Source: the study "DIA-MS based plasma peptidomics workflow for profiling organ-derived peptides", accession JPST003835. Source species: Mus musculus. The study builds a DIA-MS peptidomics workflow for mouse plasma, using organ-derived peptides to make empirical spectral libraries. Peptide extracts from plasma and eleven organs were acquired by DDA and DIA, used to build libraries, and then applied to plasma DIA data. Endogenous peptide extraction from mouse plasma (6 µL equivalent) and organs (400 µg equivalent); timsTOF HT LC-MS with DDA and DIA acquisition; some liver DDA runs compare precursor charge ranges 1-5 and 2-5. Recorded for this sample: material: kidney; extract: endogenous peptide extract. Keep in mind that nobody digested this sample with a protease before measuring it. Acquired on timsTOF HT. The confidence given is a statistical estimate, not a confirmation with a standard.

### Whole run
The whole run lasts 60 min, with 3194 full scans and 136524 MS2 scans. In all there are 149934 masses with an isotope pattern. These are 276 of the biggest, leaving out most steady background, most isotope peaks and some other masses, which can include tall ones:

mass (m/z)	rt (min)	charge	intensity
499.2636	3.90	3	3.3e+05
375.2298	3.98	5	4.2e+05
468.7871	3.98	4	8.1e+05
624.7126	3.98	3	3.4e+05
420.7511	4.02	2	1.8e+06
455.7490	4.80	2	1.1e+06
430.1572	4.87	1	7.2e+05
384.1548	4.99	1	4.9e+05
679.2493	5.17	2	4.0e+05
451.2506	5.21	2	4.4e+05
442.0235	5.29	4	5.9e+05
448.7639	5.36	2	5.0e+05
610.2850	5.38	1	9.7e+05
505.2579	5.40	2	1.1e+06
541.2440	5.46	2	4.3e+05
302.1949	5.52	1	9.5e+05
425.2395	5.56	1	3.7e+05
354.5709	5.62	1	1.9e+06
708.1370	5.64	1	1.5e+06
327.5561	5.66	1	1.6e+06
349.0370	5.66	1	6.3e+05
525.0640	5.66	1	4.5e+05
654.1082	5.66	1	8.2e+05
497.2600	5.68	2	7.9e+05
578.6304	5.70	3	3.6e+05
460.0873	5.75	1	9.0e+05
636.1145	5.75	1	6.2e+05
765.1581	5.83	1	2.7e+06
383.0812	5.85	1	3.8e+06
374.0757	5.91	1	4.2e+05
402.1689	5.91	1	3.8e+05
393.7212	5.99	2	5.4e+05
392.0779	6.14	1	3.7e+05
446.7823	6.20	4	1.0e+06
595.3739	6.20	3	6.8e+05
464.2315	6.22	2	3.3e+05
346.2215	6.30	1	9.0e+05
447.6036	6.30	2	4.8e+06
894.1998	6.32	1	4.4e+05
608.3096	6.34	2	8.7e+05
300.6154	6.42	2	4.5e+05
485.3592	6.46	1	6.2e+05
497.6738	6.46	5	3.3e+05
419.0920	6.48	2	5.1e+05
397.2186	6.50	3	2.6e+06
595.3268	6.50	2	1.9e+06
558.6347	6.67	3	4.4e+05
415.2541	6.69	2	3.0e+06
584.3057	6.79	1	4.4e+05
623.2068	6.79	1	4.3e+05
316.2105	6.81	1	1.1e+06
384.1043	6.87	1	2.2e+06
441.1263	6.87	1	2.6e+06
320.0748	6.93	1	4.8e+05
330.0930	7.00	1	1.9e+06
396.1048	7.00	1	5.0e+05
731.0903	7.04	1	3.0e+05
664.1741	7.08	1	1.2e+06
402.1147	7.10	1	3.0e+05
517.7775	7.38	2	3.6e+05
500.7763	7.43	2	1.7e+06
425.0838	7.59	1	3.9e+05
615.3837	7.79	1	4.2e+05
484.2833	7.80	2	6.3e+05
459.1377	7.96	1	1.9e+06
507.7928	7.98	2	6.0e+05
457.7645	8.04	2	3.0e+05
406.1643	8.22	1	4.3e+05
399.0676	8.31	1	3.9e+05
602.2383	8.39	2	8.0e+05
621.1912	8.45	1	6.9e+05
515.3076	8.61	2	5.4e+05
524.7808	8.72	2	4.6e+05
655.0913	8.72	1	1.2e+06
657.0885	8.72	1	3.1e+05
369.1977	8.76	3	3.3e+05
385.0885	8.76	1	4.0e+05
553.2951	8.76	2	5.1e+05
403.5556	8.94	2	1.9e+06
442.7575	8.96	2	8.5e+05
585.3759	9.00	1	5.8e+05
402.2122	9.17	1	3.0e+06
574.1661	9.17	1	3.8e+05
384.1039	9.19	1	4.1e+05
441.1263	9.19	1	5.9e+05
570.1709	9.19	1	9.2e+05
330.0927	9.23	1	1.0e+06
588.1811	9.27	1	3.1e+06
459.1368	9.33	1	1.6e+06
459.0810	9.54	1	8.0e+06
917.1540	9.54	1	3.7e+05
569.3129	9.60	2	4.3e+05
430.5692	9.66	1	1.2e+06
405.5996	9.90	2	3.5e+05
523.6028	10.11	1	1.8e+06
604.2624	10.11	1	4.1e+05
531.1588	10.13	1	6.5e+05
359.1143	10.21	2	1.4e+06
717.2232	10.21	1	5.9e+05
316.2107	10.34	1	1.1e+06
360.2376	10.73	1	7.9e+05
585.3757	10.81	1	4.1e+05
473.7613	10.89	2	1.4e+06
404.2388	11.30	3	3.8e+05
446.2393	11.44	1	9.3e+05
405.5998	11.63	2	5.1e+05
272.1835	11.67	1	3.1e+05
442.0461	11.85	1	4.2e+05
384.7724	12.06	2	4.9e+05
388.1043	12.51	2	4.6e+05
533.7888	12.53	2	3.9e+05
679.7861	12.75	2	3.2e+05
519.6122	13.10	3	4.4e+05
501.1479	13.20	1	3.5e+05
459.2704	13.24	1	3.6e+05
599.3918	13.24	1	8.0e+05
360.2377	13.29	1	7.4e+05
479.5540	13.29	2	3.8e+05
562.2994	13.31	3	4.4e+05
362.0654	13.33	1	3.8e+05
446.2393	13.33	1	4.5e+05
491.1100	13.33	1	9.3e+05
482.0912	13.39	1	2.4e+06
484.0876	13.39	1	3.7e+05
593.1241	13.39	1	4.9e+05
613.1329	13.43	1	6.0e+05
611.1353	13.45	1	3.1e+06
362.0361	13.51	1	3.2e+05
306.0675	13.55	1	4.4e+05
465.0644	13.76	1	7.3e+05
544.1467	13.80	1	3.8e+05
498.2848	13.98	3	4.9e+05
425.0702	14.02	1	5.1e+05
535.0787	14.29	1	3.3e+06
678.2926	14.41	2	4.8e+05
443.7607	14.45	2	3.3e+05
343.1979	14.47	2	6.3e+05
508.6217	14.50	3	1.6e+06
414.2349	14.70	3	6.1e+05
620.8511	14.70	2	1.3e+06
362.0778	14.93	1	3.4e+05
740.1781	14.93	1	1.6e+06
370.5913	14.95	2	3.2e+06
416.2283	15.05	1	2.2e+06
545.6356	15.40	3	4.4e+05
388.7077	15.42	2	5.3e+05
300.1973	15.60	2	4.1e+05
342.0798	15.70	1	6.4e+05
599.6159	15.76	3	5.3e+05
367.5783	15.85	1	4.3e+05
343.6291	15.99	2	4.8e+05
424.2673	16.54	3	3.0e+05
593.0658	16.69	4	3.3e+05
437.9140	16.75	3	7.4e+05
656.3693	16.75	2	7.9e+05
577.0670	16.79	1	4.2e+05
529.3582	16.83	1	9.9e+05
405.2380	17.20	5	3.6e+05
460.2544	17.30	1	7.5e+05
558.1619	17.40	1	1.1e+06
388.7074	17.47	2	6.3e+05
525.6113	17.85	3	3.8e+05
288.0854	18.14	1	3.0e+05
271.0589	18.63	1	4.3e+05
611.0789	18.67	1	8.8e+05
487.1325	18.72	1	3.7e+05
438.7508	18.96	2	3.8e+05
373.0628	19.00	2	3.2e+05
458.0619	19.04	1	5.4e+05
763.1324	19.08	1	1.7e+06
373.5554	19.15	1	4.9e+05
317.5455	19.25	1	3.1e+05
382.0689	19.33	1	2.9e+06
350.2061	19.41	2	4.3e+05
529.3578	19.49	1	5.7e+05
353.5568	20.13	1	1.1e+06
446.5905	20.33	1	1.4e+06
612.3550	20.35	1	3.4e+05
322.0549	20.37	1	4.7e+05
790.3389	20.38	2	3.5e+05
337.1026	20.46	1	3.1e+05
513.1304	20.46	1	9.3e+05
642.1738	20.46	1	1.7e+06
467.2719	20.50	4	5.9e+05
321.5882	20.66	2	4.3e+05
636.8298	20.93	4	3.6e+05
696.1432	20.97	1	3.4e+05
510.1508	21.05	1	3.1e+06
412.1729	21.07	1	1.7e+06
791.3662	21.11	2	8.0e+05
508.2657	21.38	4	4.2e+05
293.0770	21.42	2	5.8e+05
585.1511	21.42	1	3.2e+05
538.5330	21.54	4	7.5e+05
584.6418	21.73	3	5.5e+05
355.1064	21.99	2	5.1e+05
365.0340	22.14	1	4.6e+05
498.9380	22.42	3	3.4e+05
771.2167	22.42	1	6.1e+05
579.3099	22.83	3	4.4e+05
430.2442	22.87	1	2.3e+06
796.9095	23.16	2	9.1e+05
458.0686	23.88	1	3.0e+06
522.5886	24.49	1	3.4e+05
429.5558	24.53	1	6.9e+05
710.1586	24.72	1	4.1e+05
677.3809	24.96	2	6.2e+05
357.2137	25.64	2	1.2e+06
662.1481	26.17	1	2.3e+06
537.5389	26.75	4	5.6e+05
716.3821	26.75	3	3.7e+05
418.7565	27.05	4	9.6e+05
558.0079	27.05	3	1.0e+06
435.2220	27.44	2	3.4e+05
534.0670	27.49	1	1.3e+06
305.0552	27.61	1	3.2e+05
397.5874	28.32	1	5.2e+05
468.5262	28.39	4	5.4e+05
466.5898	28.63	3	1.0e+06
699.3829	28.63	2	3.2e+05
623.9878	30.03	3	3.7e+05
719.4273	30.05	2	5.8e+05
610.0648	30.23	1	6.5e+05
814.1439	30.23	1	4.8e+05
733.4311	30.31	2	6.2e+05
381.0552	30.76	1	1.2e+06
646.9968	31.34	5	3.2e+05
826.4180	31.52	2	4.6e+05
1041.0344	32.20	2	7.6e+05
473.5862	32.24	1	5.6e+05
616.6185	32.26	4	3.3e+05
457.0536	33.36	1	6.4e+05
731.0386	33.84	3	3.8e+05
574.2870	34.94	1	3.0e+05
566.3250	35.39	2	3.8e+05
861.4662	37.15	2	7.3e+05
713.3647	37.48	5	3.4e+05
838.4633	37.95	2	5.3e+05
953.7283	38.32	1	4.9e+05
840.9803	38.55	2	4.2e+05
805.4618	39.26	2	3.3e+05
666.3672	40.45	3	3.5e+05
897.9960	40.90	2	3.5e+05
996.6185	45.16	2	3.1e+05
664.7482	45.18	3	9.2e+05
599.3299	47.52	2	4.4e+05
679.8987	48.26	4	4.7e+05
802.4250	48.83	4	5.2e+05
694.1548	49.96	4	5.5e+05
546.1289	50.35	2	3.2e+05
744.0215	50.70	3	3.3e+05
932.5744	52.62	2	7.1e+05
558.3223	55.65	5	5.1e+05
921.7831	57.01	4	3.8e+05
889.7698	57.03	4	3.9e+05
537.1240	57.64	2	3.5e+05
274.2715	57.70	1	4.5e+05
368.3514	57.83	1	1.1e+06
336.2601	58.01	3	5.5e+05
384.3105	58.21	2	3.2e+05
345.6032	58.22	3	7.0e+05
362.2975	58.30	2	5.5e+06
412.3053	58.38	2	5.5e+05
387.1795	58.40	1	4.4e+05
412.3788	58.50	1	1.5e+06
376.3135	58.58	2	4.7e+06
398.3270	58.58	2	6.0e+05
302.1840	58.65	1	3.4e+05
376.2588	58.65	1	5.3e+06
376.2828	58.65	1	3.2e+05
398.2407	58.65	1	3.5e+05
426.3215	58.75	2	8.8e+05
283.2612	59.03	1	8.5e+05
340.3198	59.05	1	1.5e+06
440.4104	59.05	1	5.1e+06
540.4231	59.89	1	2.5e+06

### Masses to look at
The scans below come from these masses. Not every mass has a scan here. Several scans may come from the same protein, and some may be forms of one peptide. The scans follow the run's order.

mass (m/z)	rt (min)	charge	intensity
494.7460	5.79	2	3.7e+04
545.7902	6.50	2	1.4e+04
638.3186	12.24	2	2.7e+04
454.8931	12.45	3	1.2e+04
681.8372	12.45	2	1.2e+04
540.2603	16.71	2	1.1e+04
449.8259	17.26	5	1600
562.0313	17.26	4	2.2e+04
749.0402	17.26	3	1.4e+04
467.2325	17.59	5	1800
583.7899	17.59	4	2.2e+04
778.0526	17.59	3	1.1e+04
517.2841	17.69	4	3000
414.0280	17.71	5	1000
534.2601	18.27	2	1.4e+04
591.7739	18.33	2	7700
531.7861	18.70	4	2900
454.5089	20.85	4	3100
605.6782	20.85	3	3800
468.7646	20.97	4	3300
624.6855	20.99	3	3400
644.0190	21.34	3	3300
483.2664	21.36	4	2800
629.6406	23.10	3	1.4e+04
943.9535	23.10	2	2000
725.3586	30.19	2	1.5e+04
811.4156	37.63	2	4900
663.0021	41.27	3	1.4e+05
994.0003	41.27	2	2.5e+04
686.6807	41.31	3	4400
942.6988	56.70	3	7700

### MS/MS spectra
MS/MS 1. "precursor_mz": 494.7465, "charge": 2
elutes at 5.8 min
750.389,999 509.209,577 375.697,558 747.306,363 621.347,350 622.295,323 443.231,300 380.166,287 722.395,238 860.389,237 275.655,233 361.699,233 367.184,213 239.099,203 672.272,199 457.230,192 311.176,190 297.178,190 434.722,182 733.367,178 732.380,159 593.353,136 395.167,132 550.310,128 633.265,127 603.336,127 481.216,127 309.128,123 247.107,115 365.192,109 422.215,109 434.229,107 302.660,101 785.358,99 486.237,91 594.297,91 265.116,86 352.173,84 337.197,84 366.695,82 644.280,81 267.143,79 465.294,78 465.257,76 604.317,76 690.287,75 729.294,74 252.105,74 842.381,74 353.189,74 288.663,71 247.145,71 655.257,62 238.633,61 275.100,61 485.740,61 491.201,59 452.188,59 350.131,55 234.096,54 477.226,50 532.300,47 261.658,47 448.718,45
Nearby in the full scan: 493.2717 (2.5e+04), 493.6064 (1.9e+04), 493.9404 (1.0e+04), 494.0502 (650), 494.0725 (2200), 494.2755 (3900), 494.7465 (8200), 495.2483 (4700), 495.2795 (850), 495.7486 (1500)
Fragment assignments: {"y2 +YG": 239.099, "y6": 633.265, "y7 +G": 690.287, "y8 +G": 747.306, "y9 +I": 860.389, "b5²⁺": 247.145, "b6 +G": 550.310, "b6²⁺": 275.655, "b7 +A": 621.347, "b7²⁺": 311.176, "b8 +E": 750.389, "b8²⁺": 375.697, "b9²⁺ +Y": 457.230, "y3-H2O": 350.131, "y7-H2O": 672.272, "y8-H2O": 729.294, "y9-H2O": 842.381, "b5-NH3²⁺": 238.633, "b6-H2O": 532.300, "b6-NH3²⁺": 267.143, "b7-H2O": 603.336, "b7-NH3": 604.317, "b7-NH3²⁺": 302.660, "b8-H2O": 732.380, "b8-NH3": 733.367, "b8-H2O²⁺": 366.695, "b8-NH3²⁺": 367.184, "b9-NH3²⁺": 448.718, "a7": 593.353, "a8": 722.395, "p-H2O²⁺": 485.740, "p-NH3²⁺": 486.237, "internal-IGGH": 365.192, "internal-HGAE": 395.167}
Putative peptide: KIGGHGAEYG
Conf.: 99%
Also possible: none close

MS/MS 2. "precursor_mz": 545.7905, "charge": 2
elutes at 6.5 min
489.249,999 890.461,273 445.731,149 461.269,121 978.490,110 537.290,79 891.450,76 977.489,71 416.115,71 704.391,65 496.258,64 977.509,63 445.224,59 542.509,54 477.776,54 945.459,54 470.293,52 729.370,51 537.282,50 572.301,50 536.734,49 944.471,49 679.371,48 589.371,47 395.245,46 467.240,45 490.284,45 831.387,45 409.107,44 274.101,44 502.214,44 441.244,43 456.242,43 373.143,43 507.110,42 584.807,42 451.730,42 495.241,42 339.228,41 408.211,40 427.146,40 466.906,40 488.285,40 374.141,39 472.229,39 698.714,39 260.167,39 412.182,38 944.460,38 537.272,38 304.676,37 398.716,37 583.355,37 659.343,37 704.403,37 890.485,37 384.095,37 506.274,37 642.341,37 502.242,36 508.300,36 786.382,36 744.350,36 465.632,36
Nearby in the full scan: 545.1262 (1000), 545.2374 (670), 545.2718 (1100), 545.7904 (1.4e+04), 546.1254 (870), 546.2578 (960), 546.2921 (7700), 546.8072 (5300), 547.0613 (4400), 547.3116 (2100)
Fragment assignments: {"y4": 461.269, "y5 +K": 589.371, "y6 +D": 704.391, "y8 +GE": 890.461, "y8²⁺": 445.731, "y9 +S": 977.489, "y9²⁺": 489.249, "b5": 502.214, "b8 +KSN": 831.387, "b9 +I": 944.471, "y7-H2O²⁺": 408.211, "p-NH3²⁺": 537.282, "internal-SGE": 274.101}
Putative peptide: LSGEDKSNIK
Conf.: 99%
Also possible: none close

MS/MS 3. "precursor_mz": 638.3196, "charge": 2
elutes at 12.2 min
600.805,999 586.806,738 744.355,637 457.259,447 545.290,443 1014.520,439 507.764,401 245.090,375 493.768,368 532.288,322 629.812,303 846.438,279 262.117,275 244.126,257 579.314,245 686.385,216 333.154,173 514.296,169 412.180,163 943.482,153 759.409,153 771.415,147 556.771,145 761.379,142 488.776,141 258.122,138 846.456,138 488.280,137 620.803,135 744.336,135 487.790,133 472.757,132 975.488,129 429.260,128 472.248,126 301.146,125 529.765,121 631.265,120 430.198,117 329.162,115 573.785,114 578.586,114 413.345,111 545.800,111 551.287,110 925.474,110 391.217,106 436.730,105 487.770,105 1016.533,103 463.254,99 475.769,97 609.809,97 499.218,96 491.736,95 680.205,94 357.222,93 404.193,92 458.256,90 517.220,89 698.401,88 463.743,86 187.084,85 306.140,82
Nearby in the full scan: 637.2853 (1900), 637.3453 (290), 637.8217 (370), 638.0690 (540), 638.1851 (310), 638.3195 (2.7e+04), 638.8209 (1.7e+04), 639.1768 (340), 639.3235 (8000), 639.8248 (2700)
Fragment assignments: {"y2 +WG": 262.117, "y3 +A": 333.154, "y4 +A": 404.193, "y5 +K": 532.288, "y7 +NI": 759.409, "y8 +S": 846.438, "y9²⁺ +K": 487.770, "y10²⁺ +D": 545.290, "y11²⁺ +E": 609.809, "b4": 430.198, "b5 +S": 517.220, "b6 +N": 631.265, "b7 +I": 744.355, "b8²⁺ +K": 436.730, "b9 +A": 943.482, "b9²⁺": 472.248, "b10 +A": 1014.520, "b10²⁺": 507.764, "b11²⁺ +W": 600.805, "b4-H2O": 412.180, "b5-H2O": 499.218, "b9-H2O": 925.474, "p-NH3²⁺": 629.812, "internal-DK": 244.126, "internal-AW": 258.122, "internal-AAW": 329.162, "internal-KAAW": 457.259}
Putative peptide: GEDKSNIKAAWG
Conf.: 99%
Also possible: none close

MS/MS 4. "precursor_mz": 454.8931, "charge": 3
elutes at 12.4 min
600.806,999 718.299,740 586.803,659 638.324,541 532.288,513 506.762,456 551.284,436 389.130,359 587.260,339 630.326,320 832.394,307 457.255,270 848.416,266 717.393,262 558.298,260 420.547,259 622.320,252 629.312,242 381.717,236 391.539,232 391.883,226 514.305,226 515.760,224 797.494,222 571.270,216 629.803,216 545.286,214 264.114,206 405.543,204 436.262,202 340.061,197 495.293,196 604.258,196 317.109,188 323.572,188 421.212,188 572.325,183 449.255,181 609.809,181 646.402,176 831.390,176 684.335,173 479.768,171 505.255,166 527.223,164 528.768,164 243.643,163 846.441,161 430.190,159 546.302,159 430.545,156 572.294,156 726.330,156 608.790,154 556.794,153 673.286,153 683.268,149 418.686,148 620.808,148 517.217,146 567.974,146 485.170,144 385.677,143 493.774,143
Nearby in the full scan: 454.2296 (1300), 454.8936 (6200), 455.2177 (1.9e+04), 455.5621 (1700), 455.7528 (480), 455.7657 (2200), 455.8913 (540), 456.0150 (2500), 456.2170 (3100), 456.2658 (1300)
Compared with scan 3, the neutral mass is about 87.03 Da heavier. Shared peaks include scan 3's y5, y8, y10²⁺ and y11²⁺. Shifted by that mass, divided by the ion's charge: that scan's b5 to 604.258 (b6 here), b6 to 718.299 (b7 here), b7 to 831.390 (b8 here), b9²⁺ to 515.760 (b10²⁺ here), b10²⁺ to 551.284 (b11²⁺ here).
Fragment assignments: {"y5": 532.288, "y8 +SNI": 846.441, "y10²⁺ +DK": 545.286, "y11²⁺ +E": 609.809, "y12²⁺ +G": 638.324, "b4": 389.130, "b5 +K": 517.217, "b6 +S": 604.258, "b7 +N": 718.299, "b8 +I": 831.390, "b10²⁺ +KA": 515.760, "b11²⁺ +A": 551.284, "y11-H2O²⁺": 600.806, "y12-H2O²⁺": 629.312, "y12-NH3²⁺": 629.803, "b10-H2O²⁺": 506.762, "internal-GEDK": 430.190, "internal-KAAW": 457.255}
Putative peptide: SGEDKSNIKAAWG
Conf.: 99%
Also possible: none close

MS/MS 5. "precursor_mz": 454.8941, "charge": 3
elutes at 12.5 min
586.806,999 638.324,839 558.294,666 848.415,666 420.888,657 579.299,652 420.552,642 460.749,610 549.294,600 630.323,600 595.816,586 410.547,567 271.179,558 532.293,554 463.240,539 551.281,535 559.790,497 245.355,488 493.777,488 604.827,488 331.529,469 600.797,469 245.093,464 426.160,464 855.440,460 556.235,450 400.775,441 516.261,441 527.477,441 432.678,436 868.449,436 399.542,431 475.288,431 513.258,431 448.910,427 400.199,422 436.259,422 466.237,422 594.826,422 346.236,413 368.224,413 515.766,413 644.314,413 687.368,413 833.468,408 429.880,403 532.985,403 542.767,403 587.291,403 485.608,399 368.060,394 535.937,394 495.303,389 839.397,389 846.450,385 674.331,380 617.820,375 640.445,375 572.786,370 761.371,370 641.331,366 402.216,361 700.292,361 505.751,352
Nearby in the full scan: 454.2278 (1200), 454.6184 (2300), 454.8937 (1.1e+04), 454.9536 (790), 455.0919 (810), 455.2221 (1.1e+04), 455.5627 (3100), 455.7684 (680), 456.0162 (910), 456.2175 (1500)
The same precursor as scan 4 and at about the same time. Recurring here: that scan's b10²⁺, b11²⁺, y5, y8 and y12²⁺.
Fragment assignments: {"y5": 532.293, "y8 +SNI": 846.450, "y12²⁺": 638.324, "b10²⁺": 515.766, "b11²⁺ +A": 551.281, "b12²⁺ +W": 644.314, "y11-H2O²⁺": 600.797, "b7-H2O": 700.292, "b11-NH3²⁺": 542.767}
Putative peptide: SGEDKSNIKAAWG
Conf.: 90%
Also possible: none close

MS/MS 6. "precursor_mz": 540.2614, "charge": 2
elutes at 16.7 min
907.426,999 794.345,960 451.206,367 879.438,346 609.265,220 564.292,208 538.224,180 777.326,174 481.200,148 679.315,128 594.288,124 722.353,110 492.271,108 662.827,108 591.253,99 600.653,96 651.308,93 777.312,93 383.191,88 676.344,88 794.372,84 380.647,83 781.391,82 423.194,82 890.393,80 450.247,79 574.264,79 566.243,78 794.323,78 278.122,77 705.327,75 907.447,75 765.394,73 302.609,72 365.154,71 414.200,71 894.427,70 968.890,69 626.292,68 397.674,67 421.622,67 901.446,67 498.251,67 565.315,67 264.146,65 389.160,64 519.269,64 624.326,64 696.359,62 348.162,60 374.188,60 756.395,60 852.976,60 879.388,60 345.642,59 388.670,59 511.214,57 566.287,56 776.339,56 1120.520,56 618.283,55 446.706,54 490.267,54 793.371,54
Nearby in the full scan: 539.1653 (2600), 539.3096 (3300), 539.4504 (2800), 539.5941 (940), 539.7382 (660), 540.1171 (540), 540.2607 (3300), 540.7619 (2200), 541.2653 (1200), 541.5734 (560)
Fragment assignments: {"y9": 894.427, "b5": 451.206, "b6 +L": 564.292, "b7 +D": 679.315, "b8 +D": 794.345, "b8²⁺": 397.674, "b9 +L": 907.426, "y4-H2O": 383.191, "b8-H2O": 776.339, "b8-NH3": 777.312, "b8-H2O²⁺": 388.670, "b8-NH3²⁺": 389.160, "b9-NH3": 890.393, "internal-HLDD": 481.200}
Putative peptide: NAAGHLDDLPG
Conf.: 99%
Also possible: none close

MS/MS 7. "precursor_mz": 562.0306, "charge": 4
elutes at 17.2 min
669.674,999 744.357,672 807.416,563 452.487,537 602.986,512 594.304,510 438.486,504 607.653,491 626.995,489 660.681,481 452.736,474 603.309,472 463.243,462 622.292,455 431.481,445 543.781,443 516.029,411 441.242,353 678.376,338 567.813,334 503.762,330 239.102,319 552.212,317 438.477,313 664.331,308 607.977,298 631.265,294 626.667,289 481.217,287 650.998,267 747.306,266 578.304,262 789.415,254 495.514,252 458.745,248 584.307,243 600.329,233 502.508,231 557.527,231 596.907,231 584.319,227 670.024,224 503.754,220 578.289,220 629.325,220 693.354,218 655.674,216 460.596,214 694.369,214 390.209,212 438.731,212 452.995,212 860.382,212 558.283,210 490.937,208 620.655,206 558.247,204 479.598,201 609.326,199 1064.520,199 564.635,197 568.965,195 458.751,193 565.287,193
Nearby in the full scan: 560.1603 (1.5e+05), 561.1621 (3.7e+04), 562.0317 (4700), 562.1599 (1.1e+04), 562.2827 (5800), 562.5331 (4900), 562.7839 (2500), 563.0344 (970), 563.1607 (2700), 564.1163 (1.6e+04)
Compared with scan 1, the neutral mass is about 1256.61 Da heavier. Recurring here: that scan's y2, y8 and y9.
Fragment assignments: {"y2 +YG": 239.102, "y8": 747.306, "y9 +I": 860.382, "b6": 631.265, "b7 +I": 744.357, "b12²⁺": 629.325, "b13²⁺ +K": 693.354, "b18³⁺": 602.986, "b19³⁺ +A": 626.667, "b20³⁺ +E": 669.674, "b9-H2O²⁺": 463.243, "p-H2O⁴⁺": 557.527}
Putative peptide: GEDKSNIKAAWGKIGGHGAEYG
Conf.: 90%
Also possible: none close

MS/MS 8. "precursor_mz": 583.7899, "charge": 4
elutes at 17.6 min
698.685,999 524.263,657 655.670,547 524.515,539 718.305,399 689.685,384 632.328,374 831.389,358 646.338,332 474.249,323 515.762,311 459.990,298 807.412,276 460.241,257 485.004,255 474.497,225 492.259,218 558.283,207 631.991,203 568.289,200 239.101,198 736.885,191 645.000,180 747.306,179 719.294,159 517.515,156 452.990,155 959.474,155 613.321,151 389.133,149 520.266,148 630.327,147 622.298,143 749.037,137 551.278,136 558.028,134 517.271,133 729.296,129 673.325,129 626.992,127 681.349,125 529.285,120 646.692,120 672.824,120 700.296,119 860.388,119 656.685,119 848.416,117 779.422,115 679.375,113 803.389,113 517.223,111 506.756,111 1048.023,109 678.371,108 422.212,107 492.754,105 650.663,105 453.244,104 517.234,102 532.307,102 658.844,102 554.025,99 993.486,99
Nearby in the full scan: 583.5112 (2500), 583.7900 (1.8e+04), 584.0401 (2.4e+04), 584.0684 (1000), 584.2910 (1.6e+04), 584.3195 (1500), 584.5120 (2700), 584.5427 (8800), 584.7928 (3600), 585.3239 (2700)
Against scan 7, this peptide measures about 87.04 Da heavier. The peaks in common include that scan's y2, y8 and y9. Moved by the same mass, divided by the ion's charge: scan 7's b6 to 718.305 (b7 here), b7 to 831.389 (b8 here), b13²⁺ to 736.885 (b14²⁺ here), b18³⁺ to 631.991 (b19³⁺ here), b19³⁺ to 655.670 (b20³⁺ here).
Fragment assignments: {"y2 +YG": 239.101, "y8": 747.306, "y9 +I": 860.388, "y22³⁺": 749.037, "b4": 389.133, "b5 +K": 517.223, "b7 +SN": 718.305, "b8 +I": 831.389, "b9 +K": 959.474, "b10²⁺ +A": 515.762, "b11²⁺ +A": 551.278, "b13²⁺ +WG": 672.824, "b14²⁺ +K": 736.885, "b15³⁺ +I": 529.285, "b19³⁺": 631.991, "b20³⁺ +A": 655.670, "b21³⁺ +E": 698.685, "y8-H2O": 729.296, "b7-H2O": 700.296, "b10-H2O²⁺": 506.756, "a8": 803.389, "b19³⁺ 13C": 632.328, "b13²⁺ 13C": 673.325}
Putative peptide: SGEDKSNIKAAWGKIGGHGAEYG
Conf.: 99%
Also possible: none close

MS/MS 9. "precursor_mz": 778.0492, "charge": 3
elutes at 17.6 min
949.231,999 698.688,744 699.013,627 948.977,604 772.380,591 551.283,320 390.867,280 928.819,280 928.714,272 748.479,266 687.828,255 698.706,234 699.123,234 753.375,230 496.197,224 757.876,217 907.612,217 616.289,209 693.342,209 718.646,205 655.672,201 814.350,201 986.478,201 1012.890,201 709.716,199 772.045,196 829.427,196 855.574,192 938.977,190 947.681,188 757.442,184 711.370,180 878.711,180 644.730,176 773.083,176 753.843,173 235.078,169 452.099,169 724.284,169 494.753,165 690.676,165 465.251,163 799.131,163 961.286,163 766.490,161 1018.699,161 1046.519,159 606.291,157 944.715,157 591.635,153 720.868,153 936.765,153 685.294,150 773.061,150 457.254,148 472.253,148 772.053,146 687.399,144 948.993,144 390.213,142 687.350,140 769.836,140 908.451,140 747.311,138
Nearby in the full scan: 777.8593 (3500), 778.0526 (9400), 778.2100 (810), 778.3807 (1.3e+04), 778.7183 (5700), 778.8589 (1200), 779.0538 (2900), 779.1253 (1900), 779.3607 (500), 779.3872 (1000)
Fragment assignments: {"y5": 496.197, "y8 +GGH": 747.311, "y10²⁺ +KI": 494.753, "y12²⁺ +WG": 616.289, "y18²⁺": 908.451, "b11²⁺": 551.283, "b8-NH3": 814.350, "b19-NH3²⁺": 938.977, "p-H2O³⁺": 772.045, "p-NH3³⁺": 772.380}
Putative peptide: SGEDKSNIKAAWGKIGGHGAEYG
Conf.: 60%
Also possible: none close

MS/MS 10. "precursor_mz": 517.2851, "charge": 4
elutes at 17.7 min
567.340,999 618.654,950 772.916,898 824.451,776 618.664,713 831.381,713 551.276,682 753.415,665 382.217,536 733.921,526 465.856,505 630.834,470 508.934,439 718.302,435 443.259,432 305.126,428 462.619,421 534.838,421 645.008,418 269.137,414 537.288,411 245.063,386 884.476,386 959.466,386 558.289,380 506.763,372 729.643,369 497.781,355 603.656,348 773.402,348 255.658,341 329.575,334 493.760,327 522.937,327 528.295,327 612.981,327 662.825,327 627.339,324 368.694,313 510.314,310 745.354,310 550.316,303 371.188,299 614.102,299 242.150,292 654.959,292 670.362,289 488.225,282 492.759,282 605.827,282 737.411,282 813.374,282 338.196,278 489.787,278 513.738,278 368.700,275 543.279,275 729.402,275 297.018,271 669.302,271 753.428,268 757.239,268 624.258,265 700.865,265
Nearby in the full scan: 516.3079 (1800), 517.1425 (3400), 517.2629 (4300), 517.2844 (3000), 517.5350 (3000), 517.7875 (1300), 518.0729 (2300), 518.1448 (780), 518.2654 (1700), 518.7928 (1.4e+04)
Fragment assignments: {"y3 +GGH-[-0.9840]": 269.137, "y4 +I": 382.217, "y5 +K": 510.314, "y5²⁺": 255.658, "y6 +G": 567.340, "y7 +W": 753.415, "y8 +A": 824.451, "y18³⁺": 618.664, "y6-NH3": 550.316, "y7-NH3²⁺": 368.700, "internal-KSNI": 443.259}
Putative peptide: VLSGEDKSNIKAAWGKIGGH-[-0.9840]
Conf.: 90%
Also possible: none close

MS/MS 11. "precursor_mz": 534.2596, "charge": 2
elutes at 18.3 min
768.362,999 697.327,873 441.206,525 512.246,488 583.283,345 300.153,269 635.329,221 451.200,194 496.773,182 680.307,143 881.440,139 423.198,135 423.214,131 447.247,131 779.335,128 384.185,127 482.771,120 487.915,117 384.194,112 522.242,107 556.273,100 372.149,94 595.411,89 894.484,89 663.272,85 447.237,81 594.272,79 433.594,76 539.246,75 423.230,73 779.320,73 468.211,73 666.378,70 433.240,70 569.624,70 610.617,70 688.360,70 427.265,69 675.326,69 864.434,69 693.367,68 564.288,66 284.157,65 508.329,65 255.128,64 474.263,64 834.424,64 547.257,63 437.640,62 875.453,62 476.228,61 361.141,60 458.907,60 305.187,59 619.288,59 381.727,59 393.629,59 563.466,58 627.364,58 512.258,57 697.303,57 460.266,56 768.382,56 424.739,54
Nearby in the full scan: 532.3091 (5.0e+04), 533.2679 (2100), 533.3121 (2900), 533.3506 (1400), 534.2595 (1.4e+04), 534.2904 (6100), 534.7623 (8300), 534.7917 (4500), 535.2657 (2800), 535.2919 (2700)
Fragment assignments: {"y3 +HLD": 384.185, "y4 +G": 441.206, "y5 +A": 512.246, "y6 +A": 583.283, "y7 +N": 697.327, "y8 +A": 768.362, "y9 +L": 881.440, "b3 +DAL": 300.153, "b6 +ANA": 556.273, "y4-H2O": 423.198, "y7-NH3": 680.307, "y9-NH3": 864.434, "b5-NH3": 468.211, "b6-NH3": 539.246}
Putative peptide: DALANAAGHLD
Conf.: 99%
Also possible: none close

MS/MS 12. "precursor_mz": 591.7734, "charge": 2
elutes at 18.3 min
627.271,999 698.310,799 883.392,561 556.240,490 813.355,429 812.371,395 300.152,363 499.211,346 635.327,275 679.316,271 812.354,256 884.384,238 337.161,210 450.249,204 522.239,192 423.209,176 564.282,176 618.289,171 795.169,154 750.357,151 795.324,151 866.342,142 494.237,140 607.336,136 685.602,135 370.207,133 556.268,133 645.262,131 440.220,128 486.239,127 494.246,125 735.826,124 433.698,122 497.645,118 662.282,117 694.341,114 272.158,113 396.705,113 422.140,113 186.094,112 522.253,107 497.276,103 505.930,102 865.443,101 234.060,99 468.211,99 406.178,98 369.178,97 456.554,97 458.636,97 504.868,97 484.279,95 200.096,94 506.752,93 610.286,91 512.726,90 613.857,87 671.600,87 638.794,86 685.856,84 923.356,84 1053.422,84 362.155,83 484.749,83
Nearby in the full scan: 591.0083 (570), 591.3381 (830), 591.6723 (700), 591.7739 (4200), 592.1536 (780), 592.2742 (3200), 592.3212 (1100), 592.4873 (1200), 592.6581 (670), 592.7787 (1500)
Compared with scan 11, the neutral mass is about 115.03 Da heavier. Recurring here: scan 11's b3 and b6. Shifted by that mass: that scan's y3 to 499.211 (y4 here), y4 to 556.240 (y5 here), y5 to 627.271 (y6 here), y6 to 698.310 (y7 here), y7 to 812.354 (y8 here).
Fragment assignments: {"y3 +LDD": 362.155, "y4 +H": 499.211, "y5 +G": 556.240, "y6 +A": 627.271, "y7 +A": 698.310, "y8 +N": 812.354, "y9 +A": 883.392, "b3 +DAL": 300.152, "b6 +ANA": 556.268, "y8-NH3": 795.324, "b5-NH3": 468.211, "b7-NH3": 610.286, "a3": 272.158, "internal-AAGH": 337.161, "internal-ALAN": 370.207}
Putative peptide: DALANAAGHLDD
Conf.: 99%
Also possible: none close

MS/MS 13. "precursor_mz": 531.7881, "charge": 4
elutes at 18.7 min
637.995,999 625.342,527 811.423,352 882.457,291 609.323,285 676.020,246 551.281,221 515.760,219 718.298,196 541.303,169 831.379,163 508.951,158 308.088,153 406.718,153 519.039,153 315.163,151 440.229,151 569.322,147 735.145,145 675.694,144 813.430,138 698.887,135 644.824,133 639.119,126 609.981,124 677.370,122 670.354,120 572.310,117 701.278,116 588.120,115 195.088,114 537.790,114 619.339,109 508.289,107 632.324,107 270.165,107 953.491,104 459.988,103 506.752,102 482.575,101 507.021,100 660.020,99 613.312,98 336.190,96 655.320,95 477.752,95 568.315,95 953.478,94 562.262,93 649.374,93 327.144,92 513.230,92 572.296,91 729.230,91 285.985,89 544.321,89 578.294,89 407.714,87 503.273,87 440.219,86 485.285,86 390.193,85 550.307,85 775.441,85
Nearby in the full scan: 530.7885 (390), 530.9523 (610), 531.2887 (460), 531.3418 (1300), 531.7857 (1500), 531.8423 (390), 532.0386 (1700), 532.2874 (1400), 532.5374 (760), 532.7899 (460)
Compared with scan 10, this peptide measures about 58.01 Da heavier. Shifted by that mass: scan 10's y3 to 327.144 (y4 here), y4 to 440.229 (y5 here), y5 to 568.315 (y6 here), y6 to 625.342 (y7 here), y7 to 811.423 (y8 here).
Fragment assignments: {"y4": 327.144, "y5 +I": 440.229, "y6 +K": 568.315, "y7 +G": 625.342, "y8 +W": 811.423, "y9 +A": 882.457, "y10 +A": 953.491, "y11²⁺ +K": 541.303, "y19³⁺": 637.995, "y20³⁺ +L": 675.694, "y20⁴⁺": 507.021, "y2-H2O": 195.088, "internal-WGKI": 485.285}
Putative peptide: VLSGEDKSNIKAAWGKIGGHG
Conf.: 99%
Also possible: none close

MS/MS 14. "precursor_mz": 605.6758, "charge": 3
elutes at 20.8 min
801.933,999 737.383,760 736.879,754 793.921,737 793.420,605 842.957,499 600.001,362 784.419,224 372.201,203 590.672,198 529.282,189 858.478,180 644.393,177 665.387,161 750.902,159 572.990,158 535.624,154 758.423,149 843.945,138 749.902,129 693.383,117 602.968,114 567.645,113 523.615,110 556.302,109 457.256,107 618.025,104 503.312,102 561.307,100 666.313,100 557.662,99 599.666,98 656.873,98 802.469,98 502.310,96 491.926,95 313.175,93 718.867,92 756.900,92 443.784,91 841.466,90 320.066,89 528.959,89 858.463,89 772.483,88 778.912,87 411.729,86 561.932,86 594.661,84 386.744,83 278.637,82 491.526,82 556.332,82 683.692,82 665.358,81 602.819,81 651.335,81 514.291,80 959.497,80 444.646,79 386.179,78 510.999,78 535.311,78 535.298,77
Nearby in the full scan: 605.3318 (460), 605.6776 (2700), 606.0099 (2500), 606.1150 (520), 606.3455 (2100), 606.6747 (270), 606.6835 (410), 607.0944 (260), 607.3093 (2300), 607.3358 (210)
Fragment assignments: {"y4": 502.310, "y6 +AA": 644.393, "y7 +K": 772.483, "y7²⁺": 386.744, "y12²⁺": 665.387, "y14²⁺ +GE": 758.423, "y15²⁺ +S": 801.933, "y16²⁺ +L": 858.478, "b15²⁺": 778.912, "b16²⁺ +K": 842.957, "y5-NH3": 556.332, "y10-NH3²⁺": 535.311, "y12-NH3²⁺": 656.873, "y14-NH3²⁺": 749.902, "y15-NH3²⁺": 793.420, "p-H2O³⁺": 599.666, "p-NH3³⁺": 600.001, "internal-WGK": 372.201, "internal-KAAW": 457.256, "y15-NH3²⁺ 13C": 793.921}
Putative peptide: VLSGEDKSNIKAAWGKI-[-0.9840]
Conf.: 99%
Also possible: none close

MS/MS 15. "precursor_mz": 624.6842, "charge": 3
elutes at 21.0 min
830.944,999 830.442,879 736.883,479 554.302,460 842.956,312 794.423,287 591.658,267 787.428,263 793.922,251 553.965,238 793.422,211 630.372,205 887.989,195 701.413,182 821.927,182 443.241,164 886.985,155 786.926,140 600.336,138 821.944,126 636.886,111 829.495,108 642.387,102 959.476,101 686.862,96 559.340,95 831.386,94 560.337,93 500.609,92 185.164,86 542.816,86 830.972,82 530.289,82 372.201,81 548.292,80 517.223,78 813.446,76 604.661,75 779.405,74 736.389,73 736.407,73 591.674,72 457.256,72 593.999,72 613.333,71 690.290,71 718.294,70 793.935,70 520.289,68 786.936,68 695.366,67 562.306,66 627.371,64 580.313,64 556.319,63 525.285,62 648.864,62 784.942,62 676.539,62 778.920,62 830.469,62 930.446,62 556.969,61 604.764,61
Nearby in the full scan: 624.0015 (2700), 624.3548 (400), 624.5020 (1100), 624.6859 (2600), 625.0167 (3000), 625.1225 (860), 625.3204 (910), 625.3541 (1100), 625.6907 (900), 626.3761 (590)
Relative to scan 14, the neutral mass is about 57.03 Da heavier. Shared peaks include that scan's b15²⁺ and b16²⁺. Moved by the same mass, divided by the ion's charge: scan 14's y4 to 559.340 (y5 here), y6 to 701.413 (y7 here), y7 to 829.495 (y8 here), y14²⁺ to 786.926 (y15²⁺ here), y15²⁺ to 830.442 (y16²⁺ here).
Fragment assignments: {"y5": 559.340, "y6 +A": 630.372, "y7 +A": 701.413, "y8 +K": 829.495, "y15²⁺": 786.926, "y16²⁺ +S": 830.442, "y16³⁺": 553.965, "y17²⁺ +L": 886.985, "y17³⁺": 591.658, "b9": 930.446, "b15²⁺": 778.920, "b16²⁺ +K": 842.956, "y12-H2O²⁺": 627.371, "y16-NH3²⁺": 821.927, "b12-NH3²⁺": 613.333, "a2": 185.164, "internal-WGK": 372.201, "internal-AWGK": 443.241, "internal-KAAW": 457.256, "y16³⁺ 13C": 554.302, "y15²⁺ 13C": 787.428, "y16²⁺ 13C": 830.944}
Putative peptide: VLSGEDKSNIKAAWGKIG-[-0.9840]
Conf.: 99%
Also possible: none close

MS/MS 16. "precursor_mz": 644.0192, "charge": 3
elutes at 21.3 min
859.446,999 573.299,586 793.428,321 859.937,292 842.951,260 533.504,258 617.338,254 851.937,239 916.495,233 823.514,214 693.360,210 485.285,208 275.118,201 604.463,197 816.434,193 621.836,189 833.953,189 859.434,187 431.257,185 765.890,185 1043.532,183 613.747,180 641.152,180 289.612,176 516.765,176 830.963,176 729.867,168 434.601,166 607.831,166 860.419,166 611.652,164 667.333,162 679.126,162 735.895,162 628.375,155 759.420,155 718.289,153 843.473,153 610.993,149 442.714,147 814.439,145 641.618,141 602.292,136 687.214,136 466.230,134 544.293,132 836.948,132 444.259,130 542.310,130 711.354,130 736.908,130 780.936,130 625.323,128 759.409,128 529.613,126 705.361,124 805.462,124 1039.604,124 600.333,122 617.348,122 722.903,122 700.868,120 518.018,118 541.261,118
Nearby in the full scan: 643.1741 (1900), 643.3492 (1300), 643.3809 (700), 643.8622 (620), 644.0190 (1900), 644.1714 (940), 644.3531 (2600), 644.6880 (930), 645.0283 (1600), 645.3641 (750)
Against scan 13, this peptide measures about 194.09 Da lighter. Shifted by that mass, divided by the ion's charge: scan 13's y7 to 431.257 (y5 here), y8 to 617.338 (y6 here), y10 to 759.420 (y8 here), y11²⁺ to 444.259 (y9²⁺ here), y19³⁺ to 573.299 (y17³⁺ here).
Fragment assignments: {"y5": 431.257, "y6 +W": 617.338, "y8 +AA": 759.420, "y9²⁺ +K": 444.259, "y14²⁺": 722.903, "y17²⁺ +SGE": 859.446, "y17³⁺": 573.299, "y18³⁺ +L": 610.993, "b10": 1043.532, "b12²⁺ +KA": 621.836, "b16²⁺": 842.951, "b7-H2O": 711.354, "b16-H2O²⁺": 833.953, "internal-WGKI": 485.285}
Putative peptide: VLSGEDKSNIKAAWGKIGG
Conf.: 90%
Also possible: none close

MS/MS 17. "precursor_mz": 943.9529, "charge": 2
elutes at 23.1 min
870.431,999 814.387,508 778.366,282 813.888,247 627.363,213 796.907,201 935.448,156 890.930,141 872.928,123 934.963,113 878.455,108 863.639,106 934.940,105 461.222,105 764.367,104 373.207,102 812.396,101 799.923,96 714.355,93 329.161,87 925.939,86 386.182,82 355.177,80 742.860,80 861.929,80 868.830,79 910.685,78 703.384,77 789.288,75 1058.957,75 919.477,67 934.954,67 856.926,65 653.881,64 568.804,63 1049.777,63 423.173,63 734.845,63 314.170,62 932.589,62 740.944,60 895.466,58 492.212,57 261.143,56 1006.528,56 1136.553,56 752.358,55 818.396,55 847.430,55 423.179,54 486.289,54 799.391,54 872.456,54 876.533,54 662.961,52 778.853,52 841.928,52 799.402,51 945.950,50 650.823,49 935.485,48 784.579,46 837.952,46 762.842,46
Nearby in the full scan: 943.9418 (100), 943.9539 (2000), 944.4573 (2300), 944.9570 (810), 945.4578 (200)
Fragment assignments: {"y2 +LE": 261.143, "y4 +EA": 461.222, "y7 +YGA": 752.358, "y17²⁺": 872.928, "b3 +AAW": 329.161, "b4 +G": 386.182, "b6 +KI": 627.363, "b9 +GGH": 878.455, "b10 +G": 935.485, "b11 +A": 1006.528, "b16²⁺": 778.366, "b17²⁺ +A": 813.888, "b18²⁺ +L": 870.431, "y3-H2O": 314.170, "y15-NH3²⁺": 742.860, "b18-NH3²⁺": 861.929, "p-H2O²⁺": 934.954, "p-NH3²⁺": 935.448}
Putative peptide: AAWGKIGGHGAEYGAEALE
Conf.: 99%
Also possible: none close

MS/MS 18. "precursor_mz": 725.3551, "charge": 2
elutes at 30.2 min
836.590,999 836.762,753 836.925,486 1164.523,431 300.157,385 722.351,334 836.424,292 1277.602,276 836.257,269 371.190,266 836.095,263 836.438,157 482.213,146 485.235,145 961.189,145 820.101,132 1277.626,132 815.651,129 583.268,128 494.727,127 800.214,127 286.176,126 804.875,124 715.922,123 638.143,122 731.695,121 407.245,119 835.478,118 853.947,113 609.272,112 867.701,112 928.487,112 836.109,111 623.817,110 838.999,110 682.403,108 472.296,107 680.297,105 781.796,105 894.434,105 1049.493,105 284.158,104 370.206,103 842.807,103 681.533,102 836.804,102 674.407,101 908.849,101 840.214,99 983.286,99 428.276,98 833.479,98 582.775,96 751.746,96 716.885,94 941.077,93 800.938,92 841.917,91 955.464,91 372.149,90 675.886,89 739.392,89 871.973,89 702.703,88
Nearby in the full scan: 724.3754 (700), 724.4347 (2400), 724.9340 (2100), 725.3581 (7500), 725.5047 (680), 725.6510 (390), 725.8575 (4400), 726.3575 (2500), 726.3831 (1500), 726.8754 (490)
Compared with scan 6, the neutral mass is about 370.19 Da heavier. Shared peaks include scan 6's y9. Shifted by that mass, divided by the ion's charge: scan 6's b7 to 1049.493 (b11 here), b8 to 1164.523 (b12 here), b8²⁺ to 582.775 (b12²⁺ here), b9 to 1277.602 (b13 here).
Fragment assignments: {"y3 +LPG": 286.176, "y9": 894.434, "b3 +DAL": 300.157, "b4 +A": 371.190, "b5 +N": 485.235, "b11": 1049.493, "b12 +D": 1164.523, "b12²⁺": 582.775, "b13 +L": 1277.602, "y13-NH3²⁺": 623.817}
Putative peptide: DALANAAGHLDDLPG
Conf.: 99%
Also possible: none close

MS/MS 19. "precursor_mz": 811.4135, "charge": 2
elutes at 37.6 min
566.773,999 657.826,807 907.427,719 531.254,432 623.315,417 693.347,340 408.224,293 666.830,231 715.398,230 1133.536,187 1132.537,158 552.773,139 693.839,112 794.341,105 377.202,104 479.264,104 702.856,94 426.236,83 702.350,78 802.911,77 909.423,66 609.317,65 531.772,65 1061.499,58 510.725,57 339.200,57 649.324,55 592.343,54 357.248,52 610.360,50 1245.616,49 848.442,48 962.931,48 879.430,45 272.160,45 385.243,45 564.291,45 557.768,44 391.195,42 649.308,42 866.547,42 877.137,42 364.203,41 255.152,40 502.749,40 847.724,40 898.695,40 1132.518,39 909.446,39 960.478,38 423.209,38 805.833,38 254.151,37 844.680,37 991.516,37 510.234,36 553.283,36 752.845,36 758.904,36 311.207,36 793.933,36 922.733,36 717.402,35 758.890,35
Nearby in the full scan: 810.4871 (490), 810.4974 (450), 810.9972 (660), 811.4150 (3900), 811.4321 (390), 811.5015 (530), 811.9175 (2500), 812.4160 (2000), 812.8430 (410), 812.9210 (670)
Compared with scan 6, this peptide measures about 542.30 Da heavier. Shared peaks include that scan's b6, b8 and b9.
Fragment assignments: {"y4": 377.202, "y8": 715.398, "b6": 564.291, "b8 +DD": 794.341, "b9 +L": 907.427, "b10²⁺ +P": 502.749, "b11 +G": 1061.499, "b11²⁺": 531.254, "b12 +A": 1132.537, "b12²⁺": 566.773, "b13 +L": 1245.616, "b13²⁺": 623.315, "b14²⁺ +S": 666.830, "b15²⁺ +A": 702.350, "b16²⁺ +L": 758.890, "y3-H2O": 272.160, "b12-H2O²⁺": 557.768, "b14-H2O²⁺": 657.826, "b15-H2O²⁺": 693.347, "b15-NH3²⁺": 693.839, "a9": 879.430, "internal-LPGA": 339.200, "internal-LSAL": 385.243, "internal-PGALS": 426.236, "b15²⁺ 13C": 702.856, "b12 13C": 1133.536}
Putative peptide: NAAGHLDDLPGALSALS
Conf.: 99%
Also possible: none close

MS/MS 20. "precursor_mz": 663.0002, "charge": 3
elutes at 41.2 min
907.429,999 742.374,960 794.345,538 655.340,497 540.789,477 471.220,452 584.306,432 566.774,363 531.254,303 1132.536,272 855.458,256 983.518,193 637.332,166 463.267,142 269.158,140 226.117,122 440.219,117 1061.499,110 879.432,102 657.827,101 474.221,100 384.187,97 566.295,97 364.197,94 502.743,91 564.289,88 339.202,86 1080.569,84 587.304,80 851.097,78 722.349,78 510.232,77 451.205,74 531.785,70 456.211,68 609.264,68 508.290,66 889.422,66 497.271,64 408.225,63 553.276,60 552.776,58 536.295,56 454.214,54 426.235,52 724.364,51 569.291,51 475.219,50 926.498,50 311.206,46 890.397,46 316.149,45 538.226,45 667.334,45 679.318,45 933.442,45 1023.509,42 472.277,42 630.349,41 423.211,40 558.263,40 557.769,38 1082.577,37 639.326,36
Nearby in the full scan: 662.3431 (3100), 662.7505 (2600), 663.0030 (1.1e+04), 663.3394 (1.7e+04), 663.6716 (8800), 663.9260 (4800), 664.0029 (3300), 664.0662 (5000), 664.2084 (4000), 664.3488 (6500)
Against scan 19, this peptide measures about 365.17 Da heavier. Shared peaks include that scan's b6, b8, b9, b10²⁺, b11, b11²⁺, b12 and b12²⁺. Shifted by that mass: that scan's y4 to 742.374 (y7 here), y8 to 1080.569 (y11 here).
Fragment assignments: {"y2 +LH": 269.158, "y3 +D": 384.187, "y4 +S": 471.220, "y5 +L": 584.306, "y6 +A": 655.340, "y7 +S": 742.374, "y8 +L": 855.458, "y9 +A": 926.498, "y10 +G": 983.518, "y11 +P": 1080.569, "y11²⁺": 540.789, "b5": 451.205, "b6 +L": 564.289, "b7 +D": 679.318, "b8 +D": 794.345, "b9 +L": 907.429, "b9²⁺": 454.214, "b10²⁺ +P": 502.743, "b11 +G": 1061.499, "b11²⁺": 531.254, "b12 +A": 1132.536, "b12²⁺": 566.774, "y5-H2O": 566.295, "y6-H2O": 637.332, "y7-H2O": 724.364, "y11-H2O²⁺": 531.785, "b9-H2O": 889.422, "b9-NH3": 890.397, "b12-H2O²⁺": 557.769, "b12-NH3²⁺": 558.263, "b14-H2O²⁺": 657.827, "a5": 423.211, "a6": 536.295, "a9": 879.432, "internal-PGA": 226.117, "internal-LSD": 316.149, "internal-LPGA": 339.202, "internal-PGALS": 426.235, "internal-PGALSA": 497.271}
Putative peptide: NAAGHLDDLPGALSALSDLH
Conf.: 99%
Also possible: none close

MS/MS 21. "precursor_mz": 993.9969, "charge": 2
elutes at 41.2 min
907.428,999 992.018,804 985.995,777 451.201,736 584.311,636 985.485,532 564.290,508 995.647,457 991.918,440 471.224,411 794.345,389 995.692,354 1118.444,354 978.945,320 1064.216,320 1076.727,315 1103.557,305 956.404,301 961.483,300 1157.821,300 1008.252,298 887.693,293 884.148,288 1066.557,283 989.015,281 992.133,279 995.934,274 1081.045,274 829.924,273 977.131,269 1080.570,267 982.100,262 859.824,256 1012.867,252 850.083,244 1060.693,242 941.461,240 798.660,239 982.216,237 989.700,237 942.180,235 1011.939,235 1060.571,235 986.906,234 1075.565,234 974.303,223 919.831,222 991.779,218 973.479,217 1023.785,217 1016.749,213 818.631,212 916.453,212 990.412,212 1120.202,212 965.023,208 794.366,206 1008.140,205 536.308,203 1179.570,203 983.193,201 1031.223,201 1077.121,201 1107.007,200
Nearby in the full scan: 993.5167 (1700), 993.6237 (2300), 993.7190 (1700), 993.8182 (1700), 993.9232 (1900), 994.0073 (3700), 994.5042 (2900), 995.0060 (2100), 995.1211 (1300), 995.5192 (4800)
The same neutral mass as scan 20, at another charge and at about the same time. Recurring here: scan 20's b5, b6, b8, b9, y4, y5 and y11.
Fragment assignments: {"y4": 471.224, "y5 +L": 584.311, "y11": 1080.570, "b5": 451.201, "b6 +L": 564.290, "b8 +DD": 794.345, "b9 +L": 907.428, "b19²⁺": 916.453, "p-NH3²⁺": 985.485, "p-NH3²⁺ 13C": 985.995}
Putative peptide: NAAGHLDDLPGALSALSDLH
Conf.: 90%
Also possible: none close

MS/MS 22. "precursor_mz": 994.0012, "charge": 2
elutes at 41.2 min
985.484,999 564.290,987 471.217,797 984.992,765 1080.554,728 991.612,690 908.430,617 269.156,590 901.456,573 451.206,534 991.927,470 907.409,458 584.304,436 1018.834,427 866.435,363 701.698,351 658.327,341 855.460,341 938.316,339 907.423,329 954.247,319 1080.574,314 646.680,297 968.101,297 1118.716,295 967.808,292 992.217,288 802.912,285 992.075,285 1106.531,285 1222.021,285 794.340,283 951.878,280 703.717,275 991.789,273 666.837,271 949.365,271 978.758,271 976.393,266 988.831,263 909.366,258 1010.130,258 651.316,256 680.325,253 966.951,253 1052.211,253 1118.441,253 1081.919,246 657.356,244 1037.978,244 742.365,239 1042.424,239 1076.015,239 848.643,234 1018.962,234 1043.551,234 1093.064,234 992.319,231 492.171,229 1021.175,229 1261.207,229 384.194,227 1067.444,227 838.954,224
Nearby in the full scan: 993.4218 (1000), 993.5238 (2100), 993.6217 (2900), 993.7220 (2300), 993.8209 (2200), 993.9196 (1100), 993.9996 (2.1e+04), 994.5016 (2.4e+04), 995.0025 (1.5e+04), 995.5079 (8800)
The same precursor as scan 21 and at about the same time. Recurring here: scan 21's b5, b6, b8, b9, y4, y5 and y11.
Fragment assignments: {"y2 +LH": 269.156, "y3 +D": 384.194, "y4 +S": 471.217, "y5 +L": 584.304, "y7 +SA": 742.365, "y8 +L": 855.460, "y11 +PGA": 1080.574, "y18²⁺": 901.456, "b5": 451.206, "b6 +L": 564.290, "b8 +DD": 794.340, "b9 +L": 907.423, "b14²⁺": 666.837, "b14-NH3²⁺": 658.327, "p-H2O²⁺": 984.992, "p-NH3²⁺": 985.484}
Putative peptide: NAAGHLDDLPGALSALSDLH
Conf.: 99%
Also possible: none close

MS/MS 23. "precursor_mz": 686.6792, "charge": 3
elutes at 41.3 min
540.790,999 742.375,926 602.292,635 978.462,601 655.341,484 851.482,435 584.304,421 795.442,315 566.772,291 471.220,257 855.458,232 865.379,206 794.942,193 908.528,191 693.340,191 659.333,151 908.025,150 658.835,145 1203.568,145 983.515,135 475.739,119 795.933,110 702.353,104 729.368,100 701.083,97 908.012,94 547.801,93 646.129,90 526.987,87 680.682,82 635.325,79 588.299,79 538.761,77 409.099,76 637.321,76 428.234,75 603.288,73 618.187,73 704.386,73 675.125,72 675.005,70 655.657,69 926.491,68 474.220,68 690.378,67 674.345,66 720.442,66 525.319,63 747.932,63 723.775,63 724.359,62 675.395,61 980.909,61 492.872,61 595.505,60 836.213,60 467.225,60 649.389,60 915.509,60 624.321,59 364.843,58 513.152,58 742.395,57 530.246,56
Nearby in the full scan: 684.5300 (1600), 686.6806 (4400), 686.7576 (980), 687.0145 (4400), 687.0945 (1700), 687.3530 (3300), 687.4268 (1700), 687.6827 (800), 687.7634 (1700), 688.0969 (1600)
Against scan 22, the neutral mass is about 71.03 Da heavier. Shared peaks include that scan's y4, y5, y7 and y8. Shifted by that mass, divided by the ion's charge: that scan's b6 to 635.325 (b7 here), b8 to 865.379 (b9 here), b9 to 978.462 (b10 here), b14²⁺ to 702.353 (b15²⁺ here).
Fragment assignments: {"y4": 471.220, "y5 +L": 584.304, "y6 +A": 655.341, "y7 +S": 742.375, "y8 +L": 855.458, "y8²⁺": 428.234, "y9 +A": 926.491, "y10 +G": 983.515, "y11²⁺ +P": 540.790, "b7": 635.325, "b9 +DD": 865.379, "b10 +L": 978.462, "b12²⁺ +PG": 566.772, "b13 +A": 1203.568, "b13²⁺": 602.292, "b14²⁺ +L": 658.835, "b15²⁺ +S": 702.353, "y7-H2O": 724.359, "b15-H2O²⁺": 693.340, "p-H2O³⁺": 680.682, "b14²⁺ 13C": 659.333}
Putative peptide: ANAAGHLDDLPGALSALSDLH
Conf.: 99%
Also possible: none close

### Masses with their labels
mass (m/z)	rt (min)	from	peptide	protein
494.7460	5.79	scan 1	KIGGHGAEYG	Hba (or a close relative)
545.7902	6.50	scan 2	LSGEDKSNIK	Hba (or a close relative)
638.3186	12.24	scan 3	GEDKSNIKAAWG	Hba (or a close relative)
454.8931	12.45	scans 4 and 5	SGEDKSNIKAAWG	Hba (or a close relative)
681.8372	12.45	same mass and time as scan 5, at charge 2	SGEDKSNIKAAWG	Hba (or a close relative)
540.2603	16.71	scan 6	NAAGHLDDLPG	a variant or close relative of Hba
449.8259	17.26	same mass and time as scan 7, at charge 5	GEDKSNIKAAWGKIGGHGAEYG	Hba (or a close relative)
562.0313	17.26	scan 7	GEDKSNIKAAWGKIGGHGAEYG	Hba (or a close relative)
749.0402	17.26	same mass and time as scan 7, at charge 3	GEDKSNIKAAWGKIGGHGAEYG	Hba (or a close relative)
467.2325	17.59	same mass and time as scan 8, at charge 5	SGEDKSNIKAAWGKIGGHGAEYG	Hba (or a close relative)
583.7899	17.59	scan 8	SGEDKSNIKAAWGKIGGHGAEYG	Hba (or a close relative)
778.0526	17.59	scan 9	SGEDKSNIKAAWGKIGGHGAEYG (uncertain)	Hba (or a close relative), if the peptide is right
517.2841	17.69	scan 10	VLSGEDKSNIKAAWGKIGGH-[-0.9840]	Hba (or a close relative)
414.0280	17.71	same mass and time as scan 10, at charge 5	VLSGEDKSNIKAAWGKIGGH-[-0.9840]	Hba (or a close relative)
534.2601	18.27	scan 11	DALANAAGHLD	a variant or close relative of Hba
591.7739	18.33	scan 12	DALANAAGHLDD	a variant or close relative of Hba
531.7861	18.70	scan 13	VLSGEDKSNIKAAWGKIGGHG	Hba (or a close relative)
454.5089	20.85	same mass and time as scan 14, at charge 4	VLSGEDKSNIKAAWGKI-[-0.9840]	Hba (or a close relative)
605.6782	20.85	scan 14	VLSGEDKSNIKAAWGKI-[-0.9840]	Hba (or a close relative)
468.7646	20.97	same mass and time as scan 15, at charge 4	VLSGEDKSNIKAAWGKIG-[-0.9840]	Hba (or a close relative)
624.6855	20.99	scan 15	VLSGEDKSNIKAAWGKIG-[-0.9840]	Hba (or a close relative)
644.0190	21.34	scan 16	VLSGEDKSNIKAAWGKIGG	Hba (or a close relative)
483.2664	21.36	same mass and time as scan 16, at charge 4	VLSGEDKSNIKAAWGKIGG	Hba (or a close relative)
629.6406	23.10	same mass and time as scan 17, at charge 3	AAWGKIGGHGAEYGAEALE	Hba (or a close relative)
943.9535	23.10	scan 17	AAWGKIGGHGAEYGAEALE	Hba (or a close relative)
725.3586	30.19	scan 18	DALANAAGHLDDLPG	a variant or close relative of Hba
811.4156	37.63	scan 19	NAAGHLDDLPGALSALS	a variant or close relative of Hba
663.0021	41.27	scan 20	NAAGHLDDLPGALSALSDLH	a variant or close relative of Hba
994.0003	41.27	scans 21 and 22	NAAGHLDDLPGALSALSDLH	a variant or close relative of Hba
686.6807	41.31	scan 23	ANAAGHLDDLPGALSALSDLH	a variant or close relative of Hba
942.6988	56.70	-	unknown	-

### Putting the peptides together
- Scans 1, 2, 3, 4, 5, 6, 7, 8, 10, 11, 12, 13, 14, 15, 16, 17, 18, 19, 20, 21, 22 and 23: 19 peptides of Hemoglobin subunit alpha (Hba, P01942) or of its close relatives. Scan 9 may belong here too.